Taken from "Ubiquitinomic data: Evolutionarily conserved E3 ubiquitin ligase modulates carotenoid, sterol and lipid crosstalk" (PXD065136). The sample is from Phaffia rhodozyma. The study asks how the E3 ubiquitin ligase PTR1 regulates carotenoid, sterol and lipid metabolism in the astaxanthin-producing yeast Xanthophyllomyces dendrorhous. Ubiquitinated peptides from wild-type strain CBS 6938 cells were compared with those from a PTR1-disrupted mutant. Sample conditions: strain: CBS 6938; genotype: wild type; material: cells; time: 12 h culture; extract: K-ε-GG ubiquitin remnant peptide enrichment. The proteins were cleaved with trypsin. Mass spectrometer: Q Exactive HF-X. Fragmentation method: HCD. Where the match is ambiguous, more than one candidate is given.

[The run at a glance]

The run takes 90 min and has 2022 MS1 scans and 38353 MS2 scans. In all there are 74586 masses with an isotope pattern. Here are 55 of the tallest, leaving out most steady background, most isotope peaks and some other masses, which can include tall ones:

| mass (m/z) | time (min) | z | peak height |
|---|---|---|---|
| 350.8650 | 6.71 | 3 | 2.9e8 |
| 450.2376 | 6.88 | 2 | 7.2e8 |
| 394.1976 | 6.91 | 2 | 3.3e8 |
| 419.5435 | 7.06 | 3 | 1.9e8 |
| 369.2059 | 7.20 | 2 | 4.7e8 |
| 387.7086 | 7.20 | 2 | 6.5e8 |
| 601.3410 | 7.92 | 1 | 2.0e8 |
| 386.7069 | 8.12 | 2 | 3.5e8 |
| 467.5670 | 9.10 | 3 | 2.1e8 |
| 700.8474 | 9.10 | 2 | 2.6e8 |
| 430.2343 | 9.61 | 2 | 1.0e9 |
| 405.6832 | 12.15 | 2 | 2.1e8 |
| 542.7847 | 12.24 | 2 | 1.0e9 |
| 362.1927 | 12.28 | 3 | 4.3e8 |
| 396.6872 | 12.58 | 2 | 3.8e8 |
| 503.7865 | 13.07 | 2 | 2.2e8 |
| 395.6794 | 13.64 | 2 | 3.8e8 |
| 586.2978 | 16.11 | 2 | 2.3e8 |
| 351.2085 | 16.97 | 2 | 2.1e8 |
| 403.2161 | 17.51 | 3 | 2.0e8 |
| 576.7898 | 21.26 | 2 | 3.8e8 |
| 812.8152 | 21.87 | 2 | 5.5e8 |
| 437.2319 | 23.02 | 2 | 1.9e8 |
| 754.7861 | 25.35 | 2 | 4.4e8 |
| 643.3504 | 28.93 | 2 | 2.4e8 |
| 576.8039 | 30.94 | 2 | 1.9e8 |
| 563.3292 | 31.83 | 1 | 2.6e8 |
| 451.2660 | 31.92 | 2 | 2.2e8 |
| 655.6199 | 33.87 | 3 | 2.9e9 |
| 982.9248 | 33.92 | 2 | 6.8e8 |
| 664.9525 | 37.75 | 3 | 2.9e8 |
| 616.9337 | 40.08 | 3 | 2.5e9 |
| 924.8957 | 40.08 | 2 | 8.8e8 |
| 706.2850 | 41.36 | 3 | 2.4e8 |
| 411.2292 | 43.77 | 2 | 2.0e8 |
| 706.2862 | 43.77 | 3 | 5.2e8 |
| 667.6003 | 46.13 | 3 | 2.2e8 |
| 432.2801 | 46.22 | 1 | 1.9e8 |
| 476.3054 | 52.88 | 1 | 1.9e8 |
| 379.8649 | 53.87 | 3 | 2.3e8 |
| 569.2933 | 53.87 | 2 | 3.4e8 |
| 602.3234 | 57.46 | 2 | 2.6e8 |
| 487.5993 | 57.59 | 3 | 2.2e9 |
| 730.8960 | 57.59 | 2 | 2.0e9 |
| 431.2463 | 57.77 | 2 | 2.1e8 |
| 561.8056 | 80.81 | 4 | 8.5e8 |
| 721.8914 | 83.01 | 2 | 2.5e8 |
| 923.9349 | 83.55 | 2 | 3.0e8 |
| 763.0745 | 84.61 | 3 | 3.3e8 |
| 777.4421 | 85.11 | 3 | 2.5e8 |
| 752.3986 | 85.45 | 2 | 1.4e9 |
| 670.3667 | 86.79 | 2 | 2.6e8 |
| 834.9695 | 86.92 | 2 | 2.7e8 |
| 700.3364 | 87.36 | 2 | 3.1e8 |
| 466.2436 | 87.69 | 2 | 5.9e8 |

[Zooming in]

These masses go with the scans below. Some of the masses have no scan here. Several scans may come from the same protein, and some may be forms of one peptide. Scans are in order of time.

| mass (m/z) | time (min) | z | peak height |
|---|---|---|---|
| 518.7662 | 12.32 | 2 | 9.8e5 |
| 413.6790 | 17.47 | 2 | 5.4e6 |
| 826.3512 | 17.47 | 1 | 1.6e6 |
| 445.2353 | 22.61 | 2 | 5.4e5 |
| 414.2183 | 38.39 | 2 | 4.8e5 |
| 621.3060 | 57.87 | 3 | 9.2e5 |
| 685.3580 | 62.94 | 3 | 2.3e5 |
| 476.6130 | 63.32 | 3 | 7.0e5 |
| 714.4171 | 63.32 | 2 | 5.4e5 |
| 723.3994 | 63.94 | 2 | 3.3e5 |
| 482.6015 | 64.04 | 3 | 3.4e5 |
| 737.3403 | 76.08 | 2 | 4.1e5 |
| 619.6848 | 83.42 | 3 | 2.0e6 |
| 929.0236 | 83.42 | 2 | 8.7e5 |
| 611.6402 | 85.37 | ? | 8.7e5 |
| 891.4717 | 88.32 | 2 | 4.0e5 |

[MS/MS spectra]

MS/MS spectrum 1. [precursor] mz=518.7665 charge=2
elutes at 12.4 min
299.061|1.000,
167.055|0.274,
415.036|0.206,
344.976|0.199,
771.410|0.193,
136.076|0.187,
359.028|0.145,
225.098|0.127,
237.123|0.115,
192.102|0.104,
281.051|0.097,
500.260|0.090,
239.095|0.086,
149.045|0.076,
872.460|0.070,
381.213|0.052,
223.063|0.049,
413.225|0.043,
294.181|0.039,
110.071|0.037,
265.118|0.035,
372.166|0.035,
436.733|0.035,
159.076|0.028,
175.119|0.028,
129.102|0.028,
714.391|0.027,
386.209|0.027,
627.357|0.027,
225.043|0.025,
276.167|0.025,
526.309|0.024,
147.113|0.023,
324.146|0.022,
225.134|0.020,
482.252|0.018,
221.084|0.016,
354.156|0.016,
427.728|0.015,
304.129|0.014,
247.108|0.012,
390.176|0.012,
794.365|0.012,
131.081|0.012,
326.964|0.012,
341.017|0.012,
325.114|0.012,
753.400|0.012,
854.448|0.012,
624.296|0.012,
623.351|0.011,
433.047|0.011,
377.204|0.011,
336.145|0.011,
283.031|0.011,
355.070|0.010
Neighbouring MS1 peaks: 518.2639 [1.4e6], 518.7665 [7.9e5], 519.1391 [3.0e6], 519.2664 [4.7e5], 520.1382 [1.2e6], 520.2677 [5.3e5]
Annotated peaks:
y1 +R: 175.119
y2 +T: 276.167
y3 +H: 413.225
y4 +L: 526.309
y5 +T: 627.357
y6 +S: 714.391
y7 +G: 771.410
y7^2: 386.209
y8 +T: 872.460
y8^2: 436.733
b2 +YT: 265.118
y7-18: 753.400
y7-18^2: 377.204
y8-18: 854.448
y8-18^2: 427.728
b2-18: 247.108
b3-18: 304.129
a2: 237.123
Imm-H: 110.071
Imm-Y: 136.076
Call: YTGSTLHTR as its M+1 isotope
ID confidence: firm
From: protein-serine/threonine phosphatase (A0A0F7SQX9, Phaffia rhodozyma)

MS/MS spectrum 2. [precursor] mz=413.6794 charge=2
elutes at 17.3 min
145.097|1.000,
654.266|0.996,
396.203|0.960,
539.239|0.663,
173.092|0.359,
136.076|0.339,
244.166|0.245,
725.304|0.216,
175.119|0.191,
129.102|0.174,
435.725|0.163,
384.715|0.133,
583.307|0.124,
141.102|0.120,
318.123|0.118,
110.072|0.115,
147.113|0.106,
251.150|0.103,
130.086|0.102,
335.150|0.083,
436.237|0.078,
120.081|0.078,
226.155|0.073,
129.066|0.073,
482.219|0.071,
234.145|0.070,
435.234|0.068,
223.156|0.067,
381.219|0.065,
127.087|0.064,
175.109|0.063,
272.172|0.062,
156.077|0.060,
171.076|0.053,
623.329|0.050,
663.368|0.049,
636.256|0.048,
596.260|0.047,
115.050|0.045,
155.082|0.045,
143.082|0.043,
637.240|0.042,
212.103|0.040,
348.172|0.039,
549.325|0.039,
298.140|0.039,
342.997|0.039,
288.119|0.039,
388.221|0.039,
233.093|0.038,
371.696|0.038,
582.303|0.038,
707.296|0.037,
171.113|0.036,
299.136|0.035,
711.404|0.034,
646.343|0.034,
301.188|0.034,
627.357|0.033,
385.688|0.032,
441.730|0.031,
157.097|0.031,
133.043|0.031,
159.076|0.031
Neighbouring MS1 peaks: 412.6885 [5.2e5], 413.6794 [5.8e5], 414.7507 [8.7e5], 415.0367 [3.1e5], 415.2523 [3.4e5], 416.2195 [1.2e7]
Annotated peaks:
y1 +R: 175.119
y2 +C[Carbamidomethyl]: 335.150
y3 +F: 482.219
y4 +G: 539.239
y5 +D: 654.266
y6 +A: 725.304
b2 +TA: 173.092
b3 +D: 288.119
y2-17: 318.123
y5-18: 636.256
y5-17: 637.240
y6-18: 707.296
b2-18: 155.082
a2: 145.097
Imm-F: 120.081
Imm-C(cam): 133.043
Call: TADGFC[Carbamidomethyl]R
ID confidence: firm
From: Nucleic acid-binding protein (A0A0F7SIR2, Phaffia rhodozyma)

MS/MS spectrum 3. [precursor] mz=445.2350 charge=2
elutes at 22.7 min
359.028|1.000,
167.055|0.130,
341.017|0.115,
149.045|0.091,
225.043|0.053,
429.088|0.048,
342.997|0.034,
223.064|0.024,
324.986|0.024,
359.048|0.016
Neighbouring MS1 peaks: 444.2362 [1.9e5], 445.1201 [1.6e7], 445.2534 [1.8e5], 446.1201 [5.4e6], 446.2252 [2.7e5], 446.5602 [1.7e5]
Annotated peaks: nothing assigned
Call: GAVEGITDK
ID confidence: tentative
From: Nucleic acid-binding protein (A0A0F7SIR2, Phaffia rhodozyma), if the peptide is right

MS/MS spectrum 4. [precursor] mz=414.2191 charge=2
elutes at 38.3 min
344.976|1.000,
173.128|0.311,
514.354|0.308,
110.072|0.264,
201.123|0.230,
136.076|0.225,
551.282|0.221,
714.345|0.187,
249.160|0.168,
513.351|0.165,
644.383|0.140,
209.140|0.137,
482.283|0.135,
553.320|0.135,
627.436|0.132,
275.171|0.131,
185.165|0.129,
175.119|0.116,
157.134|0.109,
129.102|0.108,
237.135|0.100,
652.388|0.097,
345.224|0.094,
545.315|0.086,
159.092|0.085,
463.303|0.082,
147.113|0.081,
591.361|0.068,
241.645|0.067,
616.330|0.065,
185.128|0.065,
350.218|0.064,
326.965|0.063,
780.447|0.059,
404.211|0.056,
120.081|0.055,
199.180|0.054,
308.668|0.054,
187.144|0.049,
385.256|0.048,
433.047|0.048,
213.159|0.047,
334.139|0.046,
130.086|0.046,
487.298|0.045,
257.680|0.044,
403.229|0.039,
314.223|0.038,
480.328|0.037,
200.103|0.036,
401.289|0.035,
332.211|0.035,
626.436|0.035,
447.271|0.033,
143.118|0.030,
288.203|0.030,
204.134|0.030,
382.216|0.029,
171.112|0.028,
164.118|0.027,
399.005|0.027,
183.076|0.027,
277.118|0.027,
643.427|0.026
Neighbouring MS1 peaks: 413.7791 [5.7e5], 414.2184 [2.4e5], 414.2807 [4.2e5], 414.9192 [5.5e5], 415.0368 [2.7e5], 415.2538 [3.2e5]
Annotated peaks:
y1 +K: 147.113
y3 +GA: 275.171
y4 +E: 404.211
y5 +F: 551.282
y6 +Y: 714.345
y1-18: 129.102
y1-17: 130.086
y2-17: 201.123
a2: 249.160
int(FEG): 334.139
Imm-F: 120.081
Imm-Y: 136.076
Call: IYFEGAK
ID confidence: firm
From: Nucleic acid-binding protein (A0A0F7SIR2, Phaffia rhodozyma)

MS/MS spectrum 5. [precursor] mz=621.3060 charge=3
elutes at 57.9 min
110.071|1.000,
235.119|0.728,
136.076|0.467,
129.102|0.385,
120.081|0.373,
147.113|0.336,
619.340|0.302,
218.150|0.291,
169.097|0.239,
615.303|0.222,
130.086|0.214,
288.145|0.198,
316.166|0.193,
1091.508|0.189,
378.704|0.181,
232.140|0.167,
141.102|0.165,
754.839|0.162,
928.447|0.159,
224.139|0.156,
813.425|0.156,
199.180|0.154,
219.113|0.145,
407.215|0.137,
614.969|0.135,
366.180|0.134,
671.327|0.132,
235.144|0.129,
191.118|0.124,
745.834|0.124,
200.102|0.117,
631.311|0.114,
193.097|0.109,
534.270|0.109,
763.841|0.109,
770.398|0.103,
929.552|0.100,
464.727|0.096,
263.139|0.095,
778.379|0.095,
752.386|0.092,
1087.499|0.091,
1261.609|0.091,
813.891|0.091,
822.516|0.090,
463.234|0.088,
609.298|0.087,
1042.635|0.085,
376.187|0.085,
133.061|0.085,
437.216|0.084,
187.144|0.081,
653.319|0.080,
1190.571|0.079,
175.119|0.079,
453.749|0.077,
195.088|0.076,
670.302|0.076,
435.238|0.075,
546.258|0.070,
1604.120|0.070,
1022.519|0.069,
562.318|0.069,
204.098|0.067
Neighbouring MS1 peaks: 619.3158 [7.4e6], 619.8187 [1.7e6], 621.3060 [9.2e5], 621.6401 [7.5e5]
Annotated peaks:
y1 +K: 147.113
y2 +A: 218.150
y6: 562.318
y7 +G: 619.340
y8^2 +H: 378.704
y9 +G: 813.425
y9^2: 407.215
y10 +D: 928.447
y10^2: 464.727
y11 +Y: 1091.508
y11^2: 546.258
y12 +V: 1190.571
y13 +A: 1261.609
y13^2: 631.311
y15^2 +FF: 778.379
y16^2 +A: 813.891
b2 +HP: 235.119
b6: 671.327
b7 +V: 770.398
y1-18: 129.102
y1-17: 130.086
b3-18: 288.145
b6-18: 653.319
b7-18: 752.386
b10-18: 1087.499
b15-18^2: 763.841
precursor-18^3: 614.969
precursor-17^3: 615.303
int(PA-28): 141.102
int(PA): 169.097
int(AF-28): 191.118
int(GH): 195.088
int(AF): 219.113
int(VY-28): 235.144
int(VY): 263.139
int(PAF): 316.166
int(AFF): 366.180
int(AFFA): 437.216
int(PAFF): 463.234
int(PAFFA): 534.270
Imm-H: 110.071
Imm-F: 120.081
Imm-Y: 136.076
Call: HPAFFAVYDGHGGSTVAK as its M+1 isotope
ID confidence: firm
From: protein-serine/threonine phosphatase (A0A0F7SQX9, Phaffia rhodozyma)

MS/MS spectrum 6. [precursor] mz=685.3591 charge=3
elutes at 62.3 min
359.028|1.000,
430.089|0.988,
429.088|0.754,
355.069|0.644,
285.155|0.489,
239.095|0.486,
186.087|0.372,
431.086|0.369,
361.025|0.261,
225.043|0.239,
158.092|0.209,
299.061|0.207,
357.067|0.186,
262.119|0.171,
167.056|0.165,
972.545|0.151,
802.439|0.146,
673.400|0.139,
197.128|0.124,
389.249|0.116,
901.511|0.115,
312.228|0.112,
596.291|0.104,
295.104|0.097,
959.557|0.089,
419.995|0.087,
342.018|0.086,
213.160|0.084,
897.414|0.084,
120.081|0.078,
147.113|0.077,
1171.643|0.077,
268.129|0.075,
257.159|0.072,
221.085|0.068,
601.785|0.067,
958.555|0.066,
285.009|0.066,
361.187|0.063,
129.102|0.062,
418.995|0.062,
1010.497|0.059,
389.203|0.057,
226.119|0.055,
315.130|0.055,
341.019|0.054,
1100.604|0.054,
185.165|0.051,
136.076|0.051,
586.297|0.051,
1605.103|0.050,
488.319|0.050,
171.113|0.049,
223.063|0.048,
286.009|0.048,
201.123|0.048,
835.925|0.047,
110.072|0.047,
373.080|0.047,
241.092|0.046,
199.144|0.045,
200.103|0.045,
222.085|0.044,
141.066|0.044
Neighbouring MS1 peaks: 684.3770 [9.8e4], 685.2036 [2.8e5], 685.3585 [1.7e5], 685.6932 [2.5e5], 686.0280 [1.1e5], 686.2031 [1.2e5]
Annotated peaks:
y1 +K: 147.113
y2 +K[GG]: 389.249
y3 +V: 488.319
y5 +GQ: 673.400
y6 +E: 802.439
y7 +V: 901.511
y8 +A: 972.545
y9 +Q: 1100.604
y10 +A: 1171.643
y16^2: 835.925
b2 +NA: 186.087
b3 +V: 285.155
y1-18: 129.102
b3-17: 268.129
a2: 158.092
a3: 257.159
int(EGQ): 315.130
Call: NAVVGQAGDAAQAVEGQVK[GG]K
ID confidence: firm
From: Nucleic acid-binding protein (A0A0F7SIR2, Phaffia rhodozyma)

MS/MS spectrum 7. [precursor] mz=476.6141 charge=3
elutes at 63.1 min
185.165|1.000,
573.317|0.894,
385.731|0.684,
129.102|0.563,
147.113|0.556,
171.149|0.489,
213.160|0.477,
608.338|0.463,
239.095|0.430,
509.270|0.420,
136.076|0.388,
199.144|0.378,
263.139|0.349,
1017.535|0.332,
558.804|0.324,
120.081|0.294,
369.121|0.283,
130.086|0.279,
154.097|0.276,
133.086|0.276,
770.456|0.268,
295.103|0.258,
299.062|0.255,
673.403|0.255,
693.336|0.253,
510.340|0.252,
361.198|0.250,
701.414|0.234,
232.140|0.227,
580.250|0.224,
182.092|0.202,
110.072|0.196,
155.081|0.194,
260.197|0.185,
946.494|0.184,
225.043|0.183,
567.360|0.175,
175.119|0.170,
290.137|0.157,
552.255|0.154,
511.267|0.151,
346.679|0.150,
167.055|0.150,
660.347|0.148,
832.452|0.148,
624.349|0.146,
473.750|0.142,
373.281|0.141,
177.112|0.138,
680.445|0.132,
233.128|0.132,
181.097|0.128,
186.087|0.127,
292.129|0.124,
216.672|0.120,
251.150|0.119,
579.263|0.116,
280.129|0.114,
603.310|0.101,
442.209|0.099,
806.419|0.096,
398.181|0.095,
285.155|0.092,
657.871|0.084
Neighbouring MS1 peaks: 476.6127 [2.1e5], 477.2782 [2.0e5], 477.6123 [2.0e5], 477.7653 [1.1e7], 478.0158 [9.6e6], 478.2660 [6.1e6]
Annotated peaks:
y1 +R: 175.119
y5: 573.317
y6 +K: 701.414
y7 +M: 832.452
y8 +N: 946.494
y8^2: 473.750
y9 +A: 1017.535
y9^2: 509.270
y10^2 +V: 558.804
y11^2 +V: 608.338
y12^2 +V: 657.871
b2 +IV: 213.160
a2: 185.165
int(VAN): 285.155
Call: IVVVANMKPVAMR
ID confidence: firm
From: Nucleic acid-binding protein (A0A0F7SIR2, Phaffia rhodozyma)

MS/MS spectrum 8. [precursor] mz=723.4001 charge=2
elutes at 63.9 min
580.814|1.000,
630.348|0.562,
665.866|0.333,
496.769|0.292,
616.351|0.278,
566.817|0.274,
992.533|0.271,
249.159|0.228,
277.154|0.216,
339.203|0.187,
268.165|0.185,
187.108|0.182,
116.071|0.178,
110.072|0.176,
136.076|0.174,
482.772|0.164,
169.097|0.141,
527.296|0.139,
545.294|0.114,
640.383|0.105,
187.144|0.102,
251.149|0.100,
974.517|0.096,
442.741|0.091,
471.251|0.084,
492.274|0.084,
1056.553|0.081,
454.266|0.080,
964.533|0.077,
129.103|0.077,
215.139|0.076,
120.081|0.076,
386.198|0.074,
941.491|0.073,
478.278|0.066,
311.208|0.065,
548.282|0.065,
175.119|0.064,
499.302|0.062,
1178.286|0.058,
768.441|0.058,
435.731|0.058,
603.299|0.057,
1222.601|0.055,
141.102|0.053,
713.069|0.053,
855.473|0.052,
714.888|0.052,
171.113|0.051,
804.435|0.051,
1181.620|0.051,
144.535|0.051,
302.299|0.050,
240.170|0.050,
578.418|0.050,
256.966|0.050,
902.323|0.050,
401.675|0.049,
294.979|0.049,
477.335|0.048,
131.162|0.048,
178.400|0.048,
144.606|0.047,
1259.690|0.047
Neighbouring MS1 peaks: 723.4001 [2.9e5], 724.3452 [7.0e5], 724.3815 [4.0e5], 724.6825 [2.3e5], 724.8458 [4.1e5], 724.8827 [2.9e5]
Annotated peaks:
y1 +P: 116.071
y2 +A: 187.108
y5 +PAV: 454.266
y10: 1056.553
b2 +YL: 277.154
b4 +LH: 527.296
b5 +I: 640.383
b6 +Q: 768.441
b7 +S: 855.473
b8 +H: 992.533
b8^2: 496.769
b9^2 +P: 545.294
b10^2 +A: 580.814
b11 +V: 1259.690
b11^2: 630.348
b12^2 +A: 665.866
y2-18: 169.097
y3-18: 268.165
y4-18: 339.203
b8-18: 974.517
a2: 249.159
a4: 499.302
a8: 964.533
precursor-17^2: 714.888
int(AV): 171.113
int(LH): 251.149
Imm-H: 110.072
Imm-Y: 136.076
Call: YLLHIQSHPAVAP
ID confidence: firm
From: Nucleic acid-binding protein (A0A0F7SIR2, Phaffia rhodozyma)

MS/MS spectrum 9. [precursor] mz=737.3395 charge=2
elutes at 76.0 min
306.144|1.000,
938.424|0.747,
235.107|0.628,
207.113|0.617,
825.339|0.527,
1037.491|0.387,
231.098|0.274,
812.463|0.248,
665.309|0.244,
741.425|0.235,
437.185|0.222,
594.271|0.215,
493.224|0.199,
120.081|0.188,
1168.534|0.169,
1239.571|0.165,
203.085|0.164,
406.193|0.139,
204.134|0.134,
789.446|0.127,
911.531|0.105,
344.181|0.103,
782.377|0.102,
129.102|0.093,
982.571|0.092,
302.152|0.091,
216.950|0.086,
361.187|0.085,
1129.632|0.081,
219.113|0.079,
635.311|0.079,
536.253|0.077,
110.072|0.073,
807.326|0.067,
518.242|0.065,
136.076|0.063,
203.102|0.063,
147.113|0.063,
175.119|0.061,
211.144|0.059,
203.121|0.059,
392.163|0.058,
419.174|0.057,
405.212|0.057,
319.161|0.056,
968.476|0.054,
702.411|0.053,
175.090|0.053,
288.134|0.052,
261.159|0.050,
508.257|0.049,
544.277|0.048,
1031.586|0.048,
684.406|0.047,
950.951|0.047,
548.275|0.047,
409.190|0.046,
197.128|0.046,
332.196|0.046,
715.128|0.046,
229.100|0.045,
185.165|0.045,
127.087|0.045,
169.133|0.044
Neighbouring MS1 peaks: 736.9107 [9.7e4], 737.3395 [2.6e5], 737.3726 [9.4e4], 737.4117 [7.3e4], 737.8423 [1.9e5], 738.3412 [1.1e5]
Annotated peaks:
y1 +K: 147.113
y2 +G: 204.134
y3 +D: 319.161
y4 +S: 406.193
y5 +S: 493.224
y6 +T: 594.271
y7 +A: 665.309
y8 +C[Carbamidomethyl]: 825.339
y9 +L: 938.424
y10 +V: 1037.491
y11 +M: 1168.534
y12 +A: 1239.571
b2 +SF: 235.107
b3 +A: 306.144
b4 +M: 437.185
b5 +V: 536.253
y1-18: 129.102
y8-18: 807.326
b3-18: 288.134
b4-18: 419.174
b5-18: 518.242
a2: 207.113
a4: 409.190
a5: 508.257
int(AM-28): 175.090
int(AM): 203.085
int(FA): 219.113
int(AMV): 302.152
Imm-F: 120.081
Call: SFAMVLC[Carbamidomethyl]ATSSDGK
ID confidence: firm
From: Nucleic acid-binding protein (A0A0F7SIR2, Phaffia rhodozyma)

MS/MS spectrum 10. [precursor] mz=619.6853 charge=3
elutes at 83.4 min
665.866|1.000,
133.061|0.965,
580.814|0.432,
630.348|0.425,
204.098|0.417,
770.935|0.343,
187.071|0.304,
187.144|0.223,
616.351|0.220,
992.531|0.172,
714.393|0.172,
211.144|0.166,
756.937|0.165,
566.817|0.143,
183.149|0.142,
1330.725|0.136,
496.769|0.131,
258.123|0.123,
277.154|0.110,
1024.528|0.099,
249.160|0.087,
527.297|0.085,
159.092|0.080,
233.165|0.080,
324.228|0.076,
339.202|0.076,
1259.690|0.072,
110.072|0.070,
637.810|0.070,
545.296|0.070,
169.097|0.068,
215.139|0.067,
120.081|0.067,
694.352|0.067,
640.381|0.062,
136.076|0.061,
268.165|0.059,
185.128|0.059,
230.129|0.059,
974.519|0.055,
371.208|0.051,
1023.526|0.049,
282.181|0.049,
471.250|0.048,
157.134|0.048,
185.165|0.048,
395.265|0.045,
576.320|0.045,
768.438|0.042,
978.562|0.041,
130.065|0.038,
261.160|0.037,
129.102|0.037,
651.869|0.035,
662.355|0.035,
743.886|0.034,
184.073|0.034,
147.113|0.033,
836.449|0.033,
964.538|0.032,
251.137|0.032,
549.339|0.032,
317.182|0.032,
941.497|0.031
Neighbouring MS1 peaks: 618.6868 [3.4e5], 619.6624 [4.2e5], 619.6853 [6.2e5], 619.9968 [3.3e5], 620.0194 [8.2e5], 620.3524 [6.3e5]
Relative to scan 8, the neutral mass is about 411.25 Da heavier. Shared peaks include scan 8's b6, b8, b8^2, b9^2, b10^2, b11, b11^2 and b12^2.
Annotated peaks:
y1 +N: 133.061
y2 +A: 204.098
y3 +L: 317.182
b2 +YL: 277.154
b4 +LH: 527.297
b5 +I: 640.381
b6 +Q: 768.438
b8 +SH: 992.531
b8^2: 496.769
b9^2 +P: 545.296
b10^2 +A: 580.814
b11 +V: 1259.690
b11^2: 630.348
b12 +A: 1330.725
b12^2: 665.866
b13^2 +P: 714.393
b14^2 +L: 770.935
y2-17: 187.071
b8-18: 974.519
a2: 249.160
a8: 964.538
int(LA-28): 157.134
int(PA): 169.097
int(PL-28): 183.149
int(LA): 185.128
int(PL): 211.144
int(PAV): 268.165
int(APL): 282.181
int(PLL): 324.228
int(PAVA): 339.202
int(APLL): 395.265
int(PAVAPL): 549.339
Imm-H: 110.072
Imm-Y: 136.076
Call: YLLHIQSHPAVAPLLAN
ID confidence: firm
From: Nucleic acid-binding protein (A0A0F7SIR2, Phaffia rhodozyma)

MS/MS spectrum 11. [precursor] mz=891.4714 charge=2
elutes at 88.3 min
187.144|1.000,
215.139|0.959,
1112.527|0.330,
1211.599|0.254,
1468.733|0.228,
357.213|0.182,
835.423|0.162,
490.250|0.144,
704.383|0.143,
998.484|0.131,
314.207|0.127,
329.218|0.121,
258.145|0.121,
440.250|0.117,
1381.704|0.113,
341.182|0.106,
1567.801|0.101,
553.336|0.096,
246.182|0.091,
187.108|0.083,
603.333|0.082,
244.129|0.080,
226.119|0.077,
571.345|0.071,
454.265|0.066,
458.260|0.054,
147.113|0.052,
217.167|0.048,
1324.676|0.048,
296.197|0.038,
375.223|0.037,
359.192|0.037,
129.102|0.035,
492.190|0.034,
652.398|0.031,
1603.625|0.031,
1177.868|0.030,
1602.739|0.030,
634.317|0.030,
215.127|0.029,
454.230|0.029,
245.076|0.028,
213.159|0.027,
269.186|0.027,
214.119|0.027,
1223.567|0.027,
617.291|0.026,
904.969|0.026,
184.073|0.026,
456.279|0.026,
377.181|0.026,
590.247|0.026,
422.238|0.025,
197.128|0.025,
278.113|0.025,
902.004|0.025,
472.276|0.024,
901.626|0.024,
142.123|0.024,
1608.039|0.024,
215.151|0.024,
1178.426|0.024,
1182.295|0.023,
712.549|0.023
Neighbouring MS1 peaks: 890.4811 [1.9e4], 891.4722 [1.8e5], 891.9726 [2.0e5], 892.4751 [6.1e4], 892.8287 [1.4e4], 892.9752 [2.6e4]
Annotated peaks:
y1 +K: 147.113
y2 +V: 246.182
y3 +E: 375.223
y4 +D: 490.250
y5 +I: 603.333
y6 +T: 704.383
y7 +M: 835.423
y8 +Y: 998.484
y9 +N: 1112.527
y10 +V: 1211.599
y11 +L: 1324.676
y12 +G: 1381.704
y13 +S: 1468.733
y14 +V: 1567.801
b2 +TI: 215.139
b3 +V: 314.207
b5 +SG: 458.260
b6 +L: 571.345
y1-18: 129.102
y3-18: 357.213
b2-18: 197.128
b3-18: 296.197
b5-18: 440.250
b6-18: 553.336
b7-18: 652.398
a2: 187.144
int(VS): 187.108
int(IV): 213.159
int(VN): 214.119
int(VSG-18): 226.119
int(VSG): 244.129
int(DE): 245.076
int(SGL): 258.145
int(NY): 278.113
int(VNY): 377.181
Call: TIVSGLVNYMTIDEVK
ID confidence: firm
From: Nucleic acid-binding protein (A0A0F7SIR2, Phaffia rhodozyma)

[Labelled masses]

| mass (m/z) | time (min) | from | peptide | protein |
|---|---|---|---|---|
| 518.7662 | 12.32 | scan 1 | YTGSTLHTR as its M+1 isotope | protein-serine/threonine phosphatase (A0A0F7SQX9) |
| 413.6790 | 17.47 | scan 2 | TADGFC[Carbamidomethyl]R | Nucleic acid-binding protein (A0A0F7SIR2) |
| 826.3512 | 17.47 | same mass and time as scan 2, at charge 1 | TADGFC[Carbamidomethyl]R | Nucleic acid-binding protein (A0A0F7SIR2) |
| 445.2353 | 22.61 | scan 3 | GAVEGITDK (only a guess) | Nucleic acid-binding protein (A0A0F7SIR2), if the peptide is right |
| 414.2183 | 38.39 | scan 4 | IYFEGAK | Nucleic acid-binding protein (A0A0F7SIR2) |
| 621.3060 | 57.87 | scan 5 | HPAFFAVYDGHGGSTVAK as its M+1 isotope | protein-serine/threonine phosphatase (A0A0F7SQX9) |
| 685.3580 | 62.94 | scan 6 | NAVVGQAGDAAQAVEGQVK[GG]K | Nucleic acid-binding protein (A0A0F7SIR2) |
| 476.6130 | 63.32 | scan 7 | IVVVANMKPVAMR | Nucleic acid-binding protein (A0A0F7SIR2) |
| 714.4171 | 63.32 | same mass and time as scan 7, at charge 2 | IVVVANMKPVAMR | Nucleic acid-binding protein (A0A0F7SIR2) |
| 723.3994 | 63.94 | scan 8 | YLLHIQSHPAVAP | Nucleic acid-binding protein (A0A0F7SIR2) |
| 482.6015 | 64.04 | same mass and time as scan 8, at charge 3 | YLLHIQSHPAVAP | Nucleic acid-binding protein (A0A0F7SIR2) |
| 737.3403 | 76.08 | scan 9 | SFAMVLC[Carbamidomethyl]ATSSDGK | Nucleic acid-binding protein (A0A0F7SIR2) |
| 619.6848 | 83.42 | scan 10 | YLLHIQSHPAVAPLLAN | Nucleic acid-binding protein (A0A0F7SIR2) |
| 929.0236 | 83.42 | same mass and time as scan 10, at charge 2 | YLLHIQSHPAVAPLLAN | Nucleic acid-binding protein (A0A0F7SIR2) |
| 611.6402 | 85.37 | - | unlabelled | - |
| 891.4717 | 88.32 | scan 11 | TIVSGLVNYMTIDEVK | Nucleic acid-binding protein (A0A0F7SIR2) |

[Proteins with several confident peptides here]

- Scans 1 and 5: 2 peptides of protein-serine/threonine phosphatase (A0A0F7SQX9, Phaffia rhodozyma). These scans cover residues 59-85 of its 507 residues.
- Scans 2, 4, 6, 7, 8, 9, 10 and 11: 8 peptides of Nucleic acid-binding protein (A0A0F7SIR2, Phaffia rhodozyma). These scans cover residues 93-109, 198-217, 277-292, 296-308, 312-325, 344-350 and 397-403 of its 413 residues. Scan 3 may belong here too.